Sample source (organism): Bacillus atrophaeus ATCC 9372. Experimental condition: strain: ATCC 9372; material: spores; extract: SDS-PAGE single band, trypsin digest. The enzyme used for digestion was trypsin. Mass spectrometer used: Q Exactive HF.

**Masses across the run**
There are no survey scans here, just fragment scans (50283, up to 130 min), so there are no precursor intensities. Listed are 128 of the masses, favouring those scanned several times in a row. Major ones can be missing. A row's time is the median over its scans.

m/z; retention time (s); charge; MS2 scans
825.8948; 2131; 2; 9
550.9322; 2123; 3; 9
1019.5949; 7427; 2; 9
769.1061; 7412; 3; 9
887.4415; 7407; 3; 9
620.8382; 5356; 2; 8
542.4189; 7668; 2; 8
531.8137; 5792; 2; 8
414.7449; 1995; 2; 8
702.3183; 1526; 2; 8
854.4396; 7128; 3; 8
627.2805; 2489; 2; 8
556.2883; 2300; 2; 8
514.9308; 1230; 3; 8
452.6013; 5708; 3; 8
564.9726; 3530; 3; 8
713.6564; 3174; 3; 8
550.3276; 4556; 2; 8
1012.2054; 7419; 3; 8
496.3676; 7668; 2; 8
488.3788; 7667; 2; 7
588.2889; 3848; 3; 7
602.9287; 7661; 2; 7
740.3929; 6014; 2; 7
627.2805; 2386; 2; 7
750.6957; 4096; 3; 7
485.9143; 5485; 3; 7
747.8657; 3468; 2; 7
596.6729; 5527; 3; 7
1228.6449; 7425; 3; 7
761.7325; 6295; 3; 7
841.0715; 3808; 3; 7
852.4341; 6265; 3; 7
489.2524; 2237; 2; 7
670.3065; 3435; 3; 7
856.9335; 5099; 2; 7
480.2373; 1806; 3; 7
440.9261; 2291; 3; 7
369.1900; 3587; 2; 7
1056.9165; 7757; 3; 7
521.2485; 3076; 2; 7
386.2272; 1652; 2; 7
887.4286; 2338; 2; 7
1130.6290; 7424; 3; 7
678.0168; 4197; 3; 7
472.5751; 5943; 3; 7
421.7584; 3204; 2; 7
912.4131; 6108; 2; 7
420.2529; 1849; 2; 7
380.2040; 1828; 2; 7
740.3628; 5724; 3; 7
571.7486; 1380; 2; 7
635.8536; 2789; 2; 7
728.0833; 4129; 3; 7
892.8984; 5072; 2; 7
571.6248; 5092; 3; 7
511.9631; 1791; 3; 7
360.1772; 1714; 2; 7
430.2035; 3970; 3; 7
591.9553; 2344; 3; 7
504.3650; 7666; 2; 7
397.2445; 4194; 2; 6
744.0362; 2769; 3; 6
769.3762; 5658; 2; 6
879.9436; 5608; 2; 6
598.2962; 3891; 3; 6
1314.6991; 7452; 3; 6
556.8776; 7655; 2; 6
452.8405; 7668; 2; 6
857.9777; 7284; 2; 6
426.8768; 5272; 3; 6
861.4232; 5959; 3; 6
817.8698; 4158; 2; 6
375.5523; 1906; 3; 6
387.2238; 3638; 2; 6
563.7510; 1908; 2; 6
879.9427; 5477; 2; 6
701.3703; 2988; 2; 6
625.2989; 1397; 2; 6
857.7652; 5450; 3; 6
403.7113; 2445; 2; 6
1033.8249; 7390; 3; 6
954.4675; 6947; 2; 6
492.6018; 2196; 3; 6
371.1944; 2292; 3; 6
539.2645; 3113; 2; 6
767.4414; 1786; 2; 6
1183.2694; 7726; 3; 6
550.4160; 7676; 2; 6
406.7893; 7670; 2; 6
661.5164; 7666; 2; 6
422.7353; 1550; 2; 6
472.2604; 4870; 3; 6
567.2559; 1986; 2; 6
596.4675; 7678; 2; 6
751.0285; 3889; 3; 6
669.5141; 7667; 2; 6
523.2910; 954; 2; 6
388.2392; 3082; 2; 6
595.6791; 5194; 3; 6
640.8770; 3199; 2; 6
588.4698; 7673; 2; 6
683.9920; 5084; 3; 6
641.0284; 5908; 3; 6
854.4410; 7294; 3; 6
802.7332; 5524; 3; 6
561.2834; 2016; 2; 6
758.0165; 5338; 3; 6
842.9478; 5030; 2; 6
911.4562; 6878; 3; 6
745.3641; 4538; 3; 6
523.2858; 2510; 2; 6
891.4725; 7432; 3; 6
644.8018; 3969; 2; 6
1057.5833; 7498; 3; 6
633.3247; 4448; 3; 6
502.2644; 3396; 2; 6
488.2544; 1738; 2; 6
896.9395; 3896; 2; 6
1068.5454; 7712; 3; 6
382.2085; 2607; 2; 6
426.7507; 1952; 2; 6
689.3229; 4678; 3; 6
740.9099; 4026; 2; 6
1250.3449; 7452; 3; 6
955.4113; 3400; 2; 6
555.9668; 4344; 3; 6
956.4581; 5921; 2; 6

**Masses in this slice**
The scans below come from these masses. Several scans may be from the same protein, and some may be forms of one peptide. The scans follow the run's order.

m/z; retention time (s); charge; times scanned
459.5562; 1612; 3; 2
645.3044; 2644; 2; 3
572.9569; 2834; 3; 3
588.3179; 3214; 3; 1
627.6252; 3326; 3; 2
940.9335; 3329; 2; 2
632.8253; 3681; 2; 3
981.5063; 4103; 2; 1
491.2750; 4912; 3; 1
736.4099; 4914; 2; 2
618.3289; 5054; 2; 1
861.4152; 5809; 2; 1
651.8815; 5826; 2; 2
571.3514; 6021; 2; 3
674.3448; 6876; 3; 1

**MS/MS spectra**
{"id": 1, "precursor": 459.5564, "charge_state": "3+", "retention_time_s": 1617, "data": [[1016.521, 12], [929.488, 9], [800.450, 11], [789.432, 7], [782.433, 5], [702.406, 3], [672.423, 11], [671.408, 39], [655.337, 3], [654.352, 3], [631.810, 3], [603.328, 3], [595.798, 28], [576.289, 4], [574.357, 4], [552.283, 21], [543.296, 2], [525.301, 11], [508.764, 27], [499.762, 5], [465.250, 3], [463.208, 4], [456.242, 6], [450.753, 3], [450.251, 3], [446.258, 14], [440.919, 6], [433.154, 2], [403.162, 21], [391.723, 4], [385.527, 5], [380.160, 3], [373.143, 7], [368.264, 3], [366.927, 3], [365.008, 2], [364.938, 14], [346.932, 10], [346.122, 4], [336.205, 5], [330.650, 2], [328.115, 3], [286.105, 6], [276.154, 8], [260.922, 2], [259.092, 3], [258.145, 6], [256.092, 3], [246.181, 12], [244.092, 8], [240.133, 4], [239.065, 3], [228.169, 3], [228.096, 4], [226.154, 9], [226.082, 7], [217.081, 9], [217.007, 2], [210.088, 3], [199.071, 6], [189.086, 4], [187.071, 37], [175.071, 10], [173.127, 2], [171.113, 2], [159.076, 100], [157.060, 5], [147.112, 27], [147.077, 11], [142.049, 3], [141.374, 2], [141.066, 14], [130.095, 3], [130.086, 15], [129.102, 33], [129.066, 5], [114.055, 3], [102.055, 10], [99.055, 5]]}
Peptide: DASSSEEPKGLEK
Confidence: 99%
From: Proline--tRNA ligase (proS, A0ABN3Z888)
Labelled peaks:
ion	m/z
a2	159.076
y6	671.408
b2	187.071
y1-H2O	129.102
y11++	595.798
y1	147.112
y9++	508.764
y10++	552.283
y1-NH3	130.086
y4	446.258
y9	1016.521
int PKGLE	525.301
y7	800.450
int SS-CO	147.077
immonium E	102.055
int SS	175.071
y8	929.488
int PK	226.154
int SE	217.081
y2	276.154
y8-H2O++	456.242
y2-H2O	258.145
int SE-H2O	199.071
y6++	336.205
int SS-H2O	157.060
y7-H2O	782.433
y9-H2O++	499.762
y7-H2O++	391.723
int SEE	346.122
int SE-CO	189.086
y5	574.357
int EE	259.092
y8++	465.250
int SEE-H2O	328.115
b3-H2O	256.092
int SSEE	433.154
int GL	171.113

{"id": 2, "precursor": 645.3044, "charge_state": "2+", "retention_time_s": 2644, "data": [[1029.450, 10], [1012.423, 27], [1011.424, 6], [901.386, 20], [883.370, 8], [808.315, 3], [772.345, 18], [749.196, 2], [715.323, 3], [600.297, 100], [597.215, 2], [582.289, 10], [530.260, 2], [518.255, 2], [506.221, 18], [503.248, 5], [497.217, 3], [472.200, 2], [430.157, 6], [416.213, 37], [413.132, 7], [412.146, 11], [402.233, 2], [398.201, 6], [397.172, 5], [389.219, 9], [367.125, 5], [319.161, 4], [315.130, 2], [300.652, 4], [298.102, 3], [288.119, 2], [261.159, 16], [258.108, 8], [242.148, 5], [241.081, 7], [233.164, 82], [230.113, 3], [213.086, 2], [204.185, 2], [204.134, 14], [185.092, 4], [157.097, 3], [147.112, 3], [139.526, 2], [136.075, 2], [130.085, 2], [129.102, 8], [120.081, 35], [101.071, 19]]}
Peptide: FIQEGDPSPDGK
Confidence: 99%
From: Proline--tRNA ligase (proS, A0ABN3Z888)
Labelled peaks:
ion	m/z
y6	600.297
a2	233.164
y4	416.213
immonium F	120.081
y10-NH3	1012.423
y9	901.386
immonium Q	101.071
y8	772.345
y10-H2O++	506.221
b2	261.159
y2	204.134
y10	1029.450
y6-H2O	582.289
b3	389.219
int QE	258.108
y9-H2O	883.370
y1-H2O	129.102
int QEGD	430.157
y4-H2O	398.201
y5	503.248
int IQ	242.148
int DPSP	397.172
int PS	185.092
y3	319.161
y6++	300.652
y7	715.323
y1	147.112
int PS-CO	157.097
int QE-CO	230.113
b4	518.255
int DP	213.086
y1-NH3	130.085
int QEG	315.130

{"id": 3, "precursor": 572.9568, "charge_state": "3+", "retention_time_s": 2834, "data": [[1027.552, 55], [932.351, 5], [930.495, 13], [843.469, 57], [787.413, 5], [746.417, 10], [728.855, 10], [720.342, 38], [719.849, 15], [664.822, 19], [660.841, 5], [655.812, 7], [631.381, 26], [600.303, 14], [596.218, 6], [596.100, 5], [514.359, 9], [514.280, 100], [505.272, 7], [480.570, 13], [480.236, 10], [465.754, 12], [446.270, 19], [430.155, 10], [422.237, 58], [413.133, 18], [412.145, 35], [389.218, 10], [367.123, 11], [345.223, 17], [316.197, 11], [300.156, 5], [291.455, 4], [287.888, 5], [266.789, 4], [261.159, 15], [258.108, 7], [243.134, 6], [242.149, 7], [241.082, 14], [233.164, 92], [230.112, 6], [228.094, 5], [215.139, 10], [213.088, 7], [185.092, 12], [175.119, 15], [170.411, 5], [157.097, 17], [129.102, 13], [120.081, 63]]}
Compared with scan 2, this peptide measures about 427.25 Da heavier. The peaks in common include that scan's b2 and b3. Shifted by that mass: that scan's y2 to 631.381 (y6 here), y3 to 746.417 (y7 here), y4 to 843.469 (y8 here), y5 to 930.495 (y9 here), y6 to 1027.552 (y10 here).
Peptide: FIQEGDPSPDGKGTIR
Confidence: 99%
From: Proline--tRNA ligase (proS, A0ABN3Z888)
Labelled peaks:
ion	m/z
y10++	514.280
a2	233.164
immonium F	120.081
y8++	422.237
y8	843.469
y10	1027.552
y14-NH3++	720.342
y6	631.381
y4	446.270
int PS-CO	157.097
y14-H2O++	719.849
y1	175.119
b2	261.159
y12++	600.303
y9	930.495
y9++	465.754
int PS	185.092
y6++	316.197
int QEGD	430.155
y7	746.417
y14++	728.855
int TI	215.139
b3	389.218
int DP	213.088
int QE	258.108
int IQ	242.149
y10-H2O++	505.272
b13-H2O++	655.812
int QE-CO	230.112

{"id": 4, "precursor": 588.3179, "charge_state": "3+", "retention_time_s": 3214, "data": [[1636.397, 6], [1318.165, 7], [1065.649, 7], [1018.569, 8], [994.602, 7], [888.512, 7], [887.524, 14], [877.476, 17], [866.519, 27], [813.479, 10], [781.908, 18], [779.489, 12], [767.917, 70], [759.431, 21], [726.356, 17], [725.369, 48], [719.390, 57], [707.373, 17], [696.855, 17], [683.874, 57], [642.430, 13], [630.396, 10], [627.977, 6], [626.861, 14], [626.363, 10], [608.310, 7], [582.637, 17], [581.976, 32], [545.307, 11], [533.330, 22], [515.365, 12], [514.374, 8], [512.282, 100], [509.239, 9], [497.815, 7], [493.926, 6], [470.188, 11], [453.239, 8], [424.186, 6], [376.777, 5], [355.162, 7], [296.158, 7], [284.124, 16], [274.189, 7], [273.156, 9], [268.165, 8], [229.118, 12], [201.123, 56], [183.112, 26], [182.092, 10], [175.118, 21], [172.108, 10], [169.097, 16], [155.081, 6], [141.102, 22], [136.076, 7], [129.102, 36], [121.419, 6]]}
Peptide: EVPADADAKSHQLLLR
Confidence: 99%
From: Proline--tRNA ligase (proS, A0ABN3Z888)
Labelled peaks:
ion	m/z
y14+++	512.282
y14++	767.917
y13++	719.390
y12++	683.874
a2	201.123
y7	866.519
y9++	533.330
y1	175.118
prec-NH3+++	582.637
int PAD	284.124
y11++ iso1	626.861
y5	642.430
b2	229.118
y6	779.489
int PADAD	470.188
y15+++	545.307
y11++	626.363
y4	514.374
int VPA	268.165
y8	994.602
y9	1065.649
int PADA	355.162
y8++	497.815
Apparently also in the isolation window: QAIGSTDAMKEDLKVR (3+, m/z 587.98): y2 274.189, y4 515.365, y5 630.396, y6 759.431, y7 887.524, y8 1018.569

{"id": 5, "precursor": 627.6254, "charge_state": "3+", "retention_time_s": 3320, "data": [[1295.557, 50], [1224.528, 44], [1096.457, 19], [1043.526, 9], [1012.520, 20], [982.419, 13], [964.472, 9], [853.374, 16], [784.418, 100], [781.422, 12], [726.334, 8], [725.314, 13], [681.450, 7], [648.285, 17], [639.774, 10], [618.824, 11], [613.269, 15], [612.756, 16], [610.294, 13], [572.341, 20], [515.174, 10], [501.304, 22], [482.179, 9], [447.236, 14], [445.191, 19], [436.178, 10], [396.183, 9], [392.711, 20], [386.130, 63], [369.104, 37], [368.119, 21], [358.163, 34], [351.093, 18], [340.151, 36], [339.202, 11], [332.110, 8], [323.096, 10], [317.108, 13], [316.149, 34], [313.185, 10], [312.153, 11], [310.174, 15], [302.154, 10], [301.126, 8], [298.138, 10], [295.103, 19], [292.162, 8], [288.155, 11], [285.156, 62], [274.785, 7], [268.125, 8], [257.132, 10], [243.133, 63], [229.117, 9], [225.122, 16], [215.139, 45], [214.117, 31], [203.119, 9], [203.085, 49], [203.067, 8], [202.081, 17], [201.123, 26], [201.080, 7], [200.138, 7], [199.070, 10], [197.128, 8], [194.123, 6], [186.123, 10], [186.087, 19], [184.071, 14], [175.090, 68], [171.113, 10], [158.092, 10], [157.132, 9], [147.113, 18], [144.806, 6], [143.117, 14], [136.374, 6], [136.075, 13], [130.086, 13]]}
Peptide: AMVNAVAGANEQDYHYK
Confidence: 99%
From: Proline--tRNA ligase (proS, A0ABN3Z888)
Labelled peaks:
ion	m/z
a2	175.090
int VNA	285.156
y11	1295.557
b2	203.085
y10	1224.528
y8	1096.457
y1	147.113
y11++	648.285
y10++	612.756
y6	853.374
y2	310.174
y3	447.236
immonium Y	136.075
y7	982.419
y1-NH3	130.086
y4	610.294
y5	725.314
b3	302.154
y11-NH3++	639.774
y2-H2O	292.162

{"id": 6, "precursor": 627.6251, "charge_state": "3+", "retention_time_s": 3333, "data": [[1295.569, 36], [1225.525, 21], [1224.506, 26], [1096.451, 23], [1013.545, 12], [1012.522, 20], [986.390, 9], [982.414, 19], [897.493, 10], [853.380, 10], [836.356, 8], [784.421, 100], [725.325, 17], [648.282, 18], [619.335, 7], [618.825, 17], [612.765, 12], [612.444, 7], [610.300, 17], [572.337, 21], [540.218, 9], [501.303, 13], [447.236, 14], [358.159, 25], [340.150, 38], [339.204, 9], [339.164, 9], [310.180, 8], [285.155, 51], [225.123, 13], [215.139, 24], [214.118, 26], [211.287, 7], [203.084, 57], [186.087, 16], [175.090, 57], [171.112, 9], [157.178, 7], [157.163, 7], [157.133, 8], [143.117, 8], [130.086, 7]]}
Same precursor as scan 5 and at about the same time. Shared peaks include scan 5's y5, y6, y7, y8, y10, y10++, y11 and y11++.
Peptide: AMVNAVAGANEQDYHYK
Confidence: 99%
From: Proline--tRNA ligase (proS, A0ABN3Z888)
Labelled peaks:
ion	m/z
a2	175.090
b2	203.084
int VNA	285.155
y11	1295.569
int VN	214.118
y10	1224.506
y8	1096.451
y7	982.414
y11++	648.282
y5	725.325
y4	610.300
int NA	186.087
y3	447.236
y10++	612.765
y6	853.380
int AV	171.112
y8-NH3++	540.218
int AV-CO	143.117
y6-NH3	836.356
y2	310.180
y1-NH3	130.086

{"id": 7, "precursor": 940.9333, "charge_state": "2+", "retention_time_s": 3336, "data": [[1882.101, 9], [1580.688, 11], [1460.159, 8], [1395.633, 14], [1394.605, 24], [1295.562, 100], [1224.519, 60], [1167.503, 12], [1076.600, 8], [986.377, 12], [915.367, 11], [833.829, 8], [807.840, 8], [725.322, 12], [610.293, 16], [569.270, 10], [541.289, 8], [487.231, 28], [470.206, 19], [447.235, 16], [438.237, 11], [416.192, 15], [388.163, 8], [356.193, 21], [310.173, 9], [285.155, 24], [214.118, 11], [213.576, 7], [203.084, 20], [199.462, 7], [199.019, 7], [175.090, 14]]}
The same neutral mass as scan 6, at another charge and at about the same time. Shared peaks include scan 6's b2, y2, y3, y4, y5, y10 and y11.
Peptide: AMVNAVAGANEQDYHYK
Confidence: 99%
From: Proline--tRNA ligase (proS, A0ABN3Z888)
Labelled peaks:
ion	m/z
y11	1295.562
y10	1224.519
b5	487.231
int VNA	285.155
int NAVA	356.193
b2	203.084
b5-NH3	470.206
y4	610.293
y3	447.235
b4	416.192
a2	175.090
y9	1167.503
y5	725.322
int VN	214.118
b6-NH3	569.270
y2	310.173

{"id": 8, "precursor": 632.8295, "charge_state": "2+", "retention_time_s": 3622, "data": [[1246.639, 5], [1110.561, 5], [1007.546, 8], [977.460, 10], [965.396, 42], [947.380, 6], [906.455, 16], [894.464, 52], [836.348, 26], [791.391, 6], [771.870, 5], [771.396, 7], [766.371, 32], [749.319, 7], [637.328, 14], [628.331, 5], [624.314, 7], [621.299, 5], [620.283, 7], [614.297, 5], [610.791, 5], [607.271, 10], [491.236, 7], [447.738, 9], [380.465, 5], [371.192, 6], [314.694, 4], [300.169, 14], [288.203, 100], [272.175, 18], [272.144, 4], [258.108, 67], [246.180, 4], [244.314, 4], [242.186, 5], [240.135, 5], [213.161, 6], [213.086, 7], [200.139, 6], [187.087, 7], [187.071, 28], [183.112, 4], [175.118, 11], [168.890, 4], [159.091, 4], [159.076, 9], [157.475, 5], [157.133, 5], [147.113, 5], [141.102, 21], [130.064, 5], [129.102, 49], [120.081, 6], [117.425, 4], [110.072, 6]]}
Peptide: DAAIKEYADLR
Confidence: 99%
From: Proline--tRNA ligase (proS, A0ABN3Z888)
Labelled peaks:
ion	m/z
y2	288.203
b3	258.108
y7	894.464
y6	766.371
b2	187.071
y5	637.328
y1	175.118
b9	977.460
y7++	447.738
a2	159.076
y8	1007.546
prec-NH3++	624.314
b4	371.192
b7	791.391
int IK	242.186
b6	628.331

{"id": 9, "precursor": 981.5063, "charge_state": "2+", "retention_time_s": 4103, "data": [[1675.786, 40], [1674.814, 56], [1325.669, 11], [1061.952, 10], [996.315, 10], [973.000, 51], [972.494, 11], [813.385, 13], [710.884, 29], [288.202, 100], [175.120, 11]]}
Compared with scan 8, the neutral mass is about 697.35 Da heavier. The peaks in common include scan 8's y1 and y2. Moved by the same mass: scan 8's b6 to 1325.669 (b12 here), b9 to 1674.814 (b15 here).
Peptide: NVNVDRDAAIKEYADLR
Confidence: 90%
From: Proline--tRNA ligase (proS, A0ABN3Z888)
Labelled peaks:
ion	m/z
y2	288.202
b15	1674.814
prec-NH3++	973.000
y12++	710.884
b7	813.385
prec-H2O++	972.494
y1	175.120
b12	1325.669

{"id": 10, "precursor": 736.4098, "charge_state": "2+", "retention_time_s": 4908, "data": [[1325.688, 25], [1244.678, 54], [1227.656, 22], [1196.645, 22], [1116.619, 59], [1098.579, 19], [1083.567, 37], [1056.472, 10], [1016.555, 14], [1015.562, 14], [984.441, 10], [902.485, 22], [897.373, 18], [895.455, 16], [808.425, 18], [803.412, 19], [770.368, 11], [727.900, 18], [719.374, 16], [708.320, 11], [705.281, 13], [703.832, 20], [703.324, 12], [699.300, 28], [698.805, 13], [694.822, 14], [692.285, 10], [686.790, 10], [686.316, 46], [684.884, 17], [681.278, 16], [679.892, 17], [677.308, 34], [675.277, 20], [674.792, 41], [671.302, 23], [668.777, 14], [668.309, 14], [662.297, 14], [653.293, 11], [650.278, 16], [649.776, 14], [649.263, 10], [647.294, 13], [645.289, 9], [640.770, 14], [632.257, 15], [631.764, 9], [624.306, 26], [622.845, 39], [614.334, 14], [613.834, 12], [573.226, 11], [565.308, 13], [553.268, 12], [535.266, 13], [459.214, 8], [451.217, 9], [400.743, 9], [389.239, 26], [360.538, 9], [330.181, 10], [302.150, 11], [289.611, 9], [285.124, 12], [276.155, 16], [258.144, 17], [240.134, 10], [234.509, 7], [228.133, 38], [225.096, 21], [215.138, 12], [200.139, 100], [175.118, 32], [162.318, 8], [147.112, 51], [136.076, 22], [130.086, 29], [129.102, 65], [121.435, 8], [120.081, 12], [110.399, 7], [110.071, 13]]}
Peptide: NIQTIVREELEK
Confidence: 99%
From: Proline--tRNA ligase (proS, A0ABN3Z888)
Labelled peaks:
ion	m/z
a2	200.139
y1-H2O	129.102
y9	1116.619
y10	1244.678
y1	147.112
y10++	622.845
b2	228.133
b9	1083.567
y1-NH3	130.086
y3	389.239
b11	1325.688
b10	1196.645
y10-NH3	1227.656
y7	902.485
y6	803.412
prec-NH3++	727.900
y2-H2O	258.144
y2	276.155
y10-NH3++	614.334
y8	1015.562
y10-H2O++	613.834

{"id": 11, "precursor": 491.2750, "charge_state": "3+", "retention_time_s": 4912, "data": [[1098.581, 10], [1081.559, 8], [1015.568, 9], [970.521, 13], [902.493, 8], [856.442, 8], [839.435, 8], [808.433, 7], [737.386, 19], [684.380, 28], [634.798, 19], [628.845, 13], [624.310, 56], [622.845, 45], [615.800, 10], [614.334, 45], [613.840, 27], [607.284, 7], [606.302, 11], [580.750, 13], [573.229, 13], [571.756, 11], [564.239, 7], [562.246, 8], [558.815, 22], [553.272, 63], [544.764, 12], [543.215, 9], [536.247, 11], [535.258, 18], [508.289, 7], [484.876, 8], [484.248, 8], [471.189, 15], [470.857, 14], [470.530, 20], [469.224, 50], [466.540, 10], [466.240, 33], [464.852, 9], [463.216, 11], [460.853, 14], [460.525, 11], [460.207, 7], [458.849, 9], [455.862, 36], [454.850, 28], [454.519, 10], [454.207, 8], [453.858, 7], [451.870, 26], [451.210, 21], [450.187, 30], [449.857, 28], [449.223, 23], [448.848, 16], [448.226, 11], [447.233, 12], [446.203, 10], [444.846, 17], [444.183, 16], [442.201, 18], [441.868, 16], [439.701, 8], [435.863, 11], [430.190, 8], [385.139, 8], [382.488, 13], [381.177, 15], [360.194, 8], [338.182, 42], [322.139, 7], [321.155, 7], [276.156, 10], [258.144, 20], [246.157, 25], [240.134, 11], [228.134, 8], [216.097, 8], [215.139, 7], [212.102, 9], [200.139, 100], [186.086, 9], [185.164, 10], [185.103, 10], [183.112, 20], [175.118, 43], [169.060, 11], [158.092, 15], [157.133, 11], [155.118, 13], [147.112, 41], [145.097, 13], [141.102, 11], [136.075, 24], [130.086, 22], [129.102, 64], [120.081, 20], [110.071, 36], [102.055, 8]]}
Same neutral mass as scan 10, in a different charge state and at about the same time. The peaks in common include scan 10's b2, y1, y2, y7, y8 and y10++.
Peptide: NIQTIVREELEK
Confidence: 99%
From: Proline--tRNA ligase (proS, A0ABN3Z888)
Labelled peaks:
ion	m/z
a2	200.139
y1-H2O	129.102
y10++	622.845
y10-NH3++	614.334
b3-H2O	338.182
y1	147.112
y10-H2O++	613.840
y9++	558.815
y1-NH3	130.086
y2-H2O	258.144
y2	276.156
y8	1015.568
immonium E	102.055
y7	902.493
b2	228.134
y8++	508.289

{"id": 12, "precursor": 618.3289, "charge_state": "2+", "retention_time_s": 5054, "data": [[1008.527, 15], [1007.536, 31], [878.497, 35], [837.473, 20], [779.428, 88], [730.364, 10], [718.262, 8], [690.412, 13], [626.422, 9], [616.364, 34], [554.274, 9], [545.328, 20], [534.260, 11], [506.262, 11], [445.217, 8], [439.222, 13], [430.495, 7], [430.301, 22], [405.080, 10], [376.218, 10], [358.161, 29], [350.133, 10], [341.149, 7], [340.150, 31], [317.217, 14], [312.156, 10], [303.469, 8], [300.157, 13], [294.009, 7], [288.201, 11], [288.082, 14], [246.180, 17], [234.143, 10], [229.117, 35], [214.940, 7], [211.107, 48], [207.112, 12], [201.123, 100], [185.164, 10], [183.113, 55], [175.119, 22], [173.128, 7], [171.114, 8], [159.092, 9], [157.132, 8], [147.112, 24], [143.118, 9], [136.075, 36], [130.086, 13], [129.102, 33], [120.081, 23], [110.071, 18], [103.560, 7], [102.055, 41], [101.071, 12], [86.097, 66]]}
Peptide: EVEVYADLAVK
Confidence: 99%
From: Proline--tRNA ligase (proS, A0ABN3Z888)
Labelled peaks:
ion	m/z
a2	201.123
y7	779.428
immonium L/I	86.097
b2-H2O	211.107
a1	102.055
immonium Y	136.075
b2	229.117
y8	878.497
y6	616.364
y1-H2O	129.102
b3-H2O	340.150
y9	1007.536
b3	358.161
y1	147.112
y4	430.301
y5	545.328
y2	246.180
y3	317.217
y1-NH3	130.086
int ADL	300.157
b4-H2O	439.222
int YAD	350.133

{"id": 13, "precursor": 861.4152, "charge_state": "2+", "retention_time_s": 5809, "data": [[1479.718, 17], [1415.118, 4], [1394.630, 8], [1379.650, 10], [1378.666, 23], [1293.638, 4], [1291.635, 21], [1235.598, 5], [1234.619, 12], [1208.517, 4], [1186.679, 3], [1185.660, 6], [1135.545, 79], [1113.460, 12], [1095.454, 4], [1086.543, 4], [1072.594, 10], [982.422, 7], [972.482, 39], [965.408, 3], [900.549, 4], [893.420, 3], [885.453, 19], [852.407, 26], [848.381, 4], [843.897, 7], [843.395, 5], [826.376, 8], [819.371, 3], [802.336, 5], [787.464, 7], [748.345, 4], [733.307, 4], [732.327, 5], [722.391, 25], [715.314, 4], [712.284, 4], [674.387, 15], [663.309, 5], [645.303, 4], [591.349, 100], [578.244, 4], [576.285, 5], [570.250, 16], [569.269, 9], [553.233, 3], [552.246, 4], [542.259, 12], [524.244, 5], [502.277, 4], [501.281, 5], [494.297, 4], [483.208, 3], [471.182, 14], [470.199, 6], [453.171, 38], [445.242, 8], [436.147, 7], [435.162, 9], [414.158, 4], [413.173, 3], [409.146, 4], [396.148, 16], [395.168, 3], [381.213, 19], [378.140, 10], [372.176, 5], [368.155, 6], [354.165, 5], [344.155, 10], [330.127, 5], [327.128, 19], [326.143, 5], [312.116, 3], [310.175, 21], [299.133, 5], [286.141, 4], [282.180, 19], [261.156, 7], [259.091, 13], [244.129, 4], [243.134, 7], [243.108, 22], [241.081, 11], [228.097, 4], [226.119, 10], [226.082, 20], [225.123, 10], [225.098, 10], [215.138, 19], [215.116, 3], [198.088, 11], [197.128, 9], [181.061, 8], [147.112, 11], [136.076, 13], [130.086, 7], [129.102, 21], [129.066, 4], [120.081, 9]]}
Peptide: QNTSGVYSYMPLAYK
Confidence: 99%
From: Proline--tRNA ligase (proS, A0ABN3Z888)
Labelled peaks:
ion	m/z
y5	591.349
y9	1135.545
y8	972.482
prec-H2O++	852.407
y6	722.391
y12	1378.666
b2	243.108
y11	1291.635
y1-H2O	129.102
y2	310.175
b2-NH3	226.082
y7	885.453
y3	381.213
b3-NH3	327.128
int PLA	282.180
y13	1479.718
b6-NH3	570.250
b5-NH3	471.182
immonium Y	136.076
y10	1234.619
b10-H2O	1113.460
y1	147.112
b2-H2O	225.098
b3	344.155
int SGV-H2O	226.119
b6-H2O	569.269
b13-H2O	1394.630
int PLAY	445.242
y1-NH3	130.086
b9-H2O	982.422
b5-H2O	470.199
b7-H2O	732.327
b3-H2O	326.143
b4-NH3	414.158
y4	494.297
b7-NH3	733.307
int SGV	244.129
b4-H2O	413.173
a2	215.116

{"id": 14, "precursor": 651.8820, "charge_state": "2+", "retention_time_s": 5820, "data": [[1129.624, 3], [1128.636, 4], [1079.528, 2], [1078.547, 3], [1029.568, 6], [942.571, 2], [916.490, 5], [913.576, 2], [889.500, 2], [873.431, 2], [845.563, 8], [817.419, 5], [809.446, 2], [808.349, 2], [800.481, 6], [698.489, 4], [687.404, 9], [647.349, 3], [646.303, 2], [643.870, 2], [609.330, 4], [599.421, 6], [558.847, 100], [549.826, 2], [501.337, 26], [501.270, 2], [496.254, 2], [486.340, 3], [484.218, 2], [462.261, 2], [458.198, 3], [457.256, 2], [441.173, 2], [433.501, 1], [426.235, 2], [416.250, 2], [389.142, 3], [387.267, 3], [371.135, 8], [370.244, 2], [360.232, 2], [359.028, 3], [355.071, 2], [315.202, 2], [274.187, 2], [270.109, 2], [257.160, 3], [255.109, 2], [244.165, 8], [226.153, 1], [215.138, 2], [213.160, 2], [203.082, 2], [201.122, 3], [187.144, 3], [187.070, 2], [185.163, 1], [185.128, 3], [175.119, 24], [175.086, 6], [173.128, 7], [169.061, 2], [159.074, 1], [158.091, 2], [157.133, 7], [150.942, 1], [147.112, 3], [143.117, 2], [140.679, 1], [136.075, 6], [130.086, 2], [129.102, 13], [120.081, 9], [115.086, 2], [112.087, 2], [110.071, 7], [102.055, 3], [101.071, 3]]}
Peptide: ADDRFVLVLVR
Confidence: 99%
From: Proline--tRNA ligase (proS, A0ABN3Z888)
Labelled peaks:
ion	m/z
y9++	558.847
y8++	501.337
y1	175.119
immonium F	120.081
y7	845.563
y5	599.421
b9	1029.568
b8	916.490
b7	817.419
y6	698.489
b10	1128.636
y2-NH3	257.160
b4	458.198
y4	486.340
y3	387.267
immonium R-NH3	112.087
b2	187.070
y3-NH3	370.244
y1-NH3	158.091
int VL	213.160
b4-NH3	441.173
y2	274.187
b2-H2O	169.061
a2	159.074
int VL-CO	185.163
Apparently also in the isolation window: M[Oxidation]FIHTVQPGDSLFSISR (3+, m/z 651.00): y5 609.330, b5 646.303, y7 809.446, b7 873.431, y10 1078.547

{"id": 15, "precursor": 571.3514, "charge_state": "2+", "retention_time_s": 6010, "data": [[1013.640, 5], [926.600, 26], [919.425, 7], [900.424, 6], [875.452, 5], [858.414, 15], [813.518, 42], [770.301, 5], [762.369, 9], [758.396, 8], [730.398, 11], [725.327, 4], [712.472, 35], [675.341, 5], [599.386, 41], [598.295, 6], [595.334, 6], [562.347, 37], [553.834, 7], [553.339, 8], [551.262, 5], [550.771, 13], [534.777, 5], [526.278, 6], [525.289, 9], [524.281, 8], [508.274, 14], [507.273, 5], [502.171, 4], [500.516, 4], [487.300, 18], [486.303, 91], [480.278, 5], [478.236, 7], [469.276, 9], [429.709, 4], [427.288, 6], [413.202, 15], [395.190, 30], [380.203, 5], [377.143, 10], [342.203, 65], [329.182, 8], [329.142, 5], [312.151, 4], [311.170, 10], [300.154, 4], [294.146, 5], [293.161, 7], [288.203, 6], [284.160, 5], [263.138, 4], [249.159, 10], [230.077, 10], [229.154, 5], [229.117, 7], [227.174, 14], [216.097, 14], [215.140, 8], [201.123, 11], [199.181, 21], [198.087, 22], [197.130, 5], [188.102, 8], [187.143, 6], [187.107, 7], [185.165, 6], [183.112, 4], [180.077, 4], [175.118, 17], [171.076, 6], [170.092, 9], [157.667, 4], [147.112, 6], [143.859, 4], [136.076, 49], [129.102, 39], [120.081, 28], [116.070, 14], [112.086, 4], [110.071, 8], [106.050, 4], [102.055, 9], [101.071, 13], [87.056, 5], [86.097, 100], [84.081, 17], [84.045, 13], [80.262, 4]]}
Peptide: QSLTLIPTLR
Confidence: 99%
From: Proline--tRNA ligase (proS, A0ABN3Z888)
Labelled peaks:
ion	m/z
immonium L/I	86.097
y4	486.303
y7	813.518
y5	599.386
prec-H2O++	562.347
y6	712.472
y8	926.600
b2-H2O	198.087
int LI-CO	199.181
y1	175.118
b4-NH3	413.202
int LI	227.174
b2	216.097
a1	101.071
immonium Q-NH3	84.045
int SL	201.123
b3-H2O	311.170
y4-NH3	469.276
b3	329.182
int LT	215.140
a2	188.102
int LT-CO	187.143
y2	288.203
y9	1013.640
int LT-H2O	197.130
b3-NH3	312.151
int SL-H2O	183.112
immonium R-NH3	112.086

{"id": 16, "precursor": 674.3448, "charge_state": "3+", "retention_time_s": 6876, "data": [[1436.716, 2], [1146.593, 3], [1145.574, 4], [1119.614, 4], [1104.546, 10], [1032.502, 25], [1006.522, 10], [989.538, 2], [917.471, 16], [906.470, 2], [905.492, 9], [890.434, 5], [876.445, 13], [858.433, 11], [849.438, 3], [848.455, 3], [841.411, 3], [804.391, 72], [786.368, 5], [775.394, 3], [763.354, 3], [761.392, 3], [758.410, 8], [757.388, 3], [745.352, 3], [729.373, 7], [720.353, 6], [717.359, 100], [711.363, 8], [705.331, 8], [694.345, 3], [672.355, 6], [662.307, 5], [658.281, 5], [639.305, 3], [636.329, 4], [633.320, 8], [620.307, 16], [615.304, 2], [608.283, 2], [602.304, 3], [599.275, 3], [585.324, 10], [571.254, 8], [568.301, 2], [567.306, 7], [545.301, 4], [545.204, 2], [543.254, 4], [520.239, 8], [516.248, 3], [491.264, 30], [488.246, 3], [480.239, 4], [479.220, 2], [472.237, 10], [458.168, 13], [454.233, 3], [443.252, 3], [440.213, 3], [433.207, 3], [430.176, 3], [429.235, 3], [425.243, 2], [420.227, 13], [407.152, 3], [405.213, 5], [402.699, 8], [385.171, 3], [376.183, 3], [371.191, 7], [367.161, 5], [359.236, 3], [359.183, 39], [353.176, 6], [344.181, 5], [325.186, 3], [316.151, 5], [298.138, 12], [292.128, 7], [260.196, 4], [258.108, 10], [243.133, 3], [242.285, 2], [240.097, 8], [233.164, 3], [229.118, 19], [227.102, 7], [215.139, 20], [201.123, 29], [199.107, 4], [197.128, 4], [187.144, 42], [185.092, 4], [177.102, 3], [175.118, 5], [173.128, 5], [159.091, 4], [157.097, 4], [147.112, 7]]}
Peptide: TIEQLSGFLDISPEAC[Carbamidomethyl]IK
Confidence: 99%
From: Proline--tRNA ligase (proS, A0ABN3Z888)
Labelled peaks:
ion	m/z
y6	717.359
y7	804.391
a2	187.144
y6++	359.183
y4	491.264
int LS	201.123
y9	1032.502
b2	215.139
int LD	229.118
y8	917.471
y5	620.307
b8	876.445
int PEAC[Carbamidomethyl]	458.168
y3	420.227
int PEA	298.138
b8-H2O	858.433
b5	585.324
int EQ	258.108
b10	1104.546
b4	472.237
int EQ-H2O	240.097
y7++	402.699
int PEAC[Carbamidomethyl]I	571.254
b7-H2O	711.363
b7	729.373
int PE	227.102
y1	147.112
int SGF	292.128
int IEQ	371.191
b6	672.355
b3	344.181
int DIS	316.151
int LSGF	405.213
int LS-CO	173.128
b2-H2O	197.128
int PE-CO	199.107
int SP	185.092
y2	260.196
int SP-CO	157.097
int IE	243.133
int GFLD	433.207
int LDIS	429.235
b4-H2O	454.233
y14++	775.394
a8	848.455
int SPEA	385.171
b9	989.538
b5-NH3	568.301
y13	1436.716

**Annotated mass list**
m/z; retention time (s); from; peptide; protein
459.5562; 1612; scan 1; DASSSEEPKGLEK; proS
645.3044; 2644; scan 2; FIQEGDPSPDGK; proS
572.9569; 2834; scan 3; FIQEGDPSPDGKGTIR; proS
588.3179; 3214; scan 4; EVPADADAKSHQLLLR; proS
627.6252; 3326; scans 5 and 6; AMVNAVAGANEQDYHYK; proS
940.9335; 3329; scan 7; AMVNAVAGANEQDYHYK; proS
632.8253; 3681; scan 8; DAAIKEYADLR; proS
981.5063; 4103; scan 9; NVNVDRDAAIKEYADLR; proS
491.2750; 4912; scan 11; NIQTIVREELEK; proS
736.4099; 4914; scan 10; NIQTIVREELEK; proS
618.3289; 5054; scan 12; EVEVYADLAVK; proS
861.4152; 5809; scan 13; QNTSGVYSYMPLAYK; proS
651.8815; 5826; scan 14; ADDRFVLVLVR; proS
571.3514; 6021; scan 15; QSLTLIPTLR; proS
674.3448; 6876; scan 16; TIEQLSGFLDISPEAC[Carbamidomethyl]IK; proS

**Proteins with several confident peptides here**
- Scans 1, 2, 3, 4, 5, 6, 7, 8, 9, 10, 11, 12, 13, 14, 15 and 16: 13 peptides of Proline--tRNA ligase (proS, A0ABN3Z888). These scans cover residues 3-28, 34-48, 52-63, 242-254, 262-279, 285-295 and 341-401 of its 564 residues.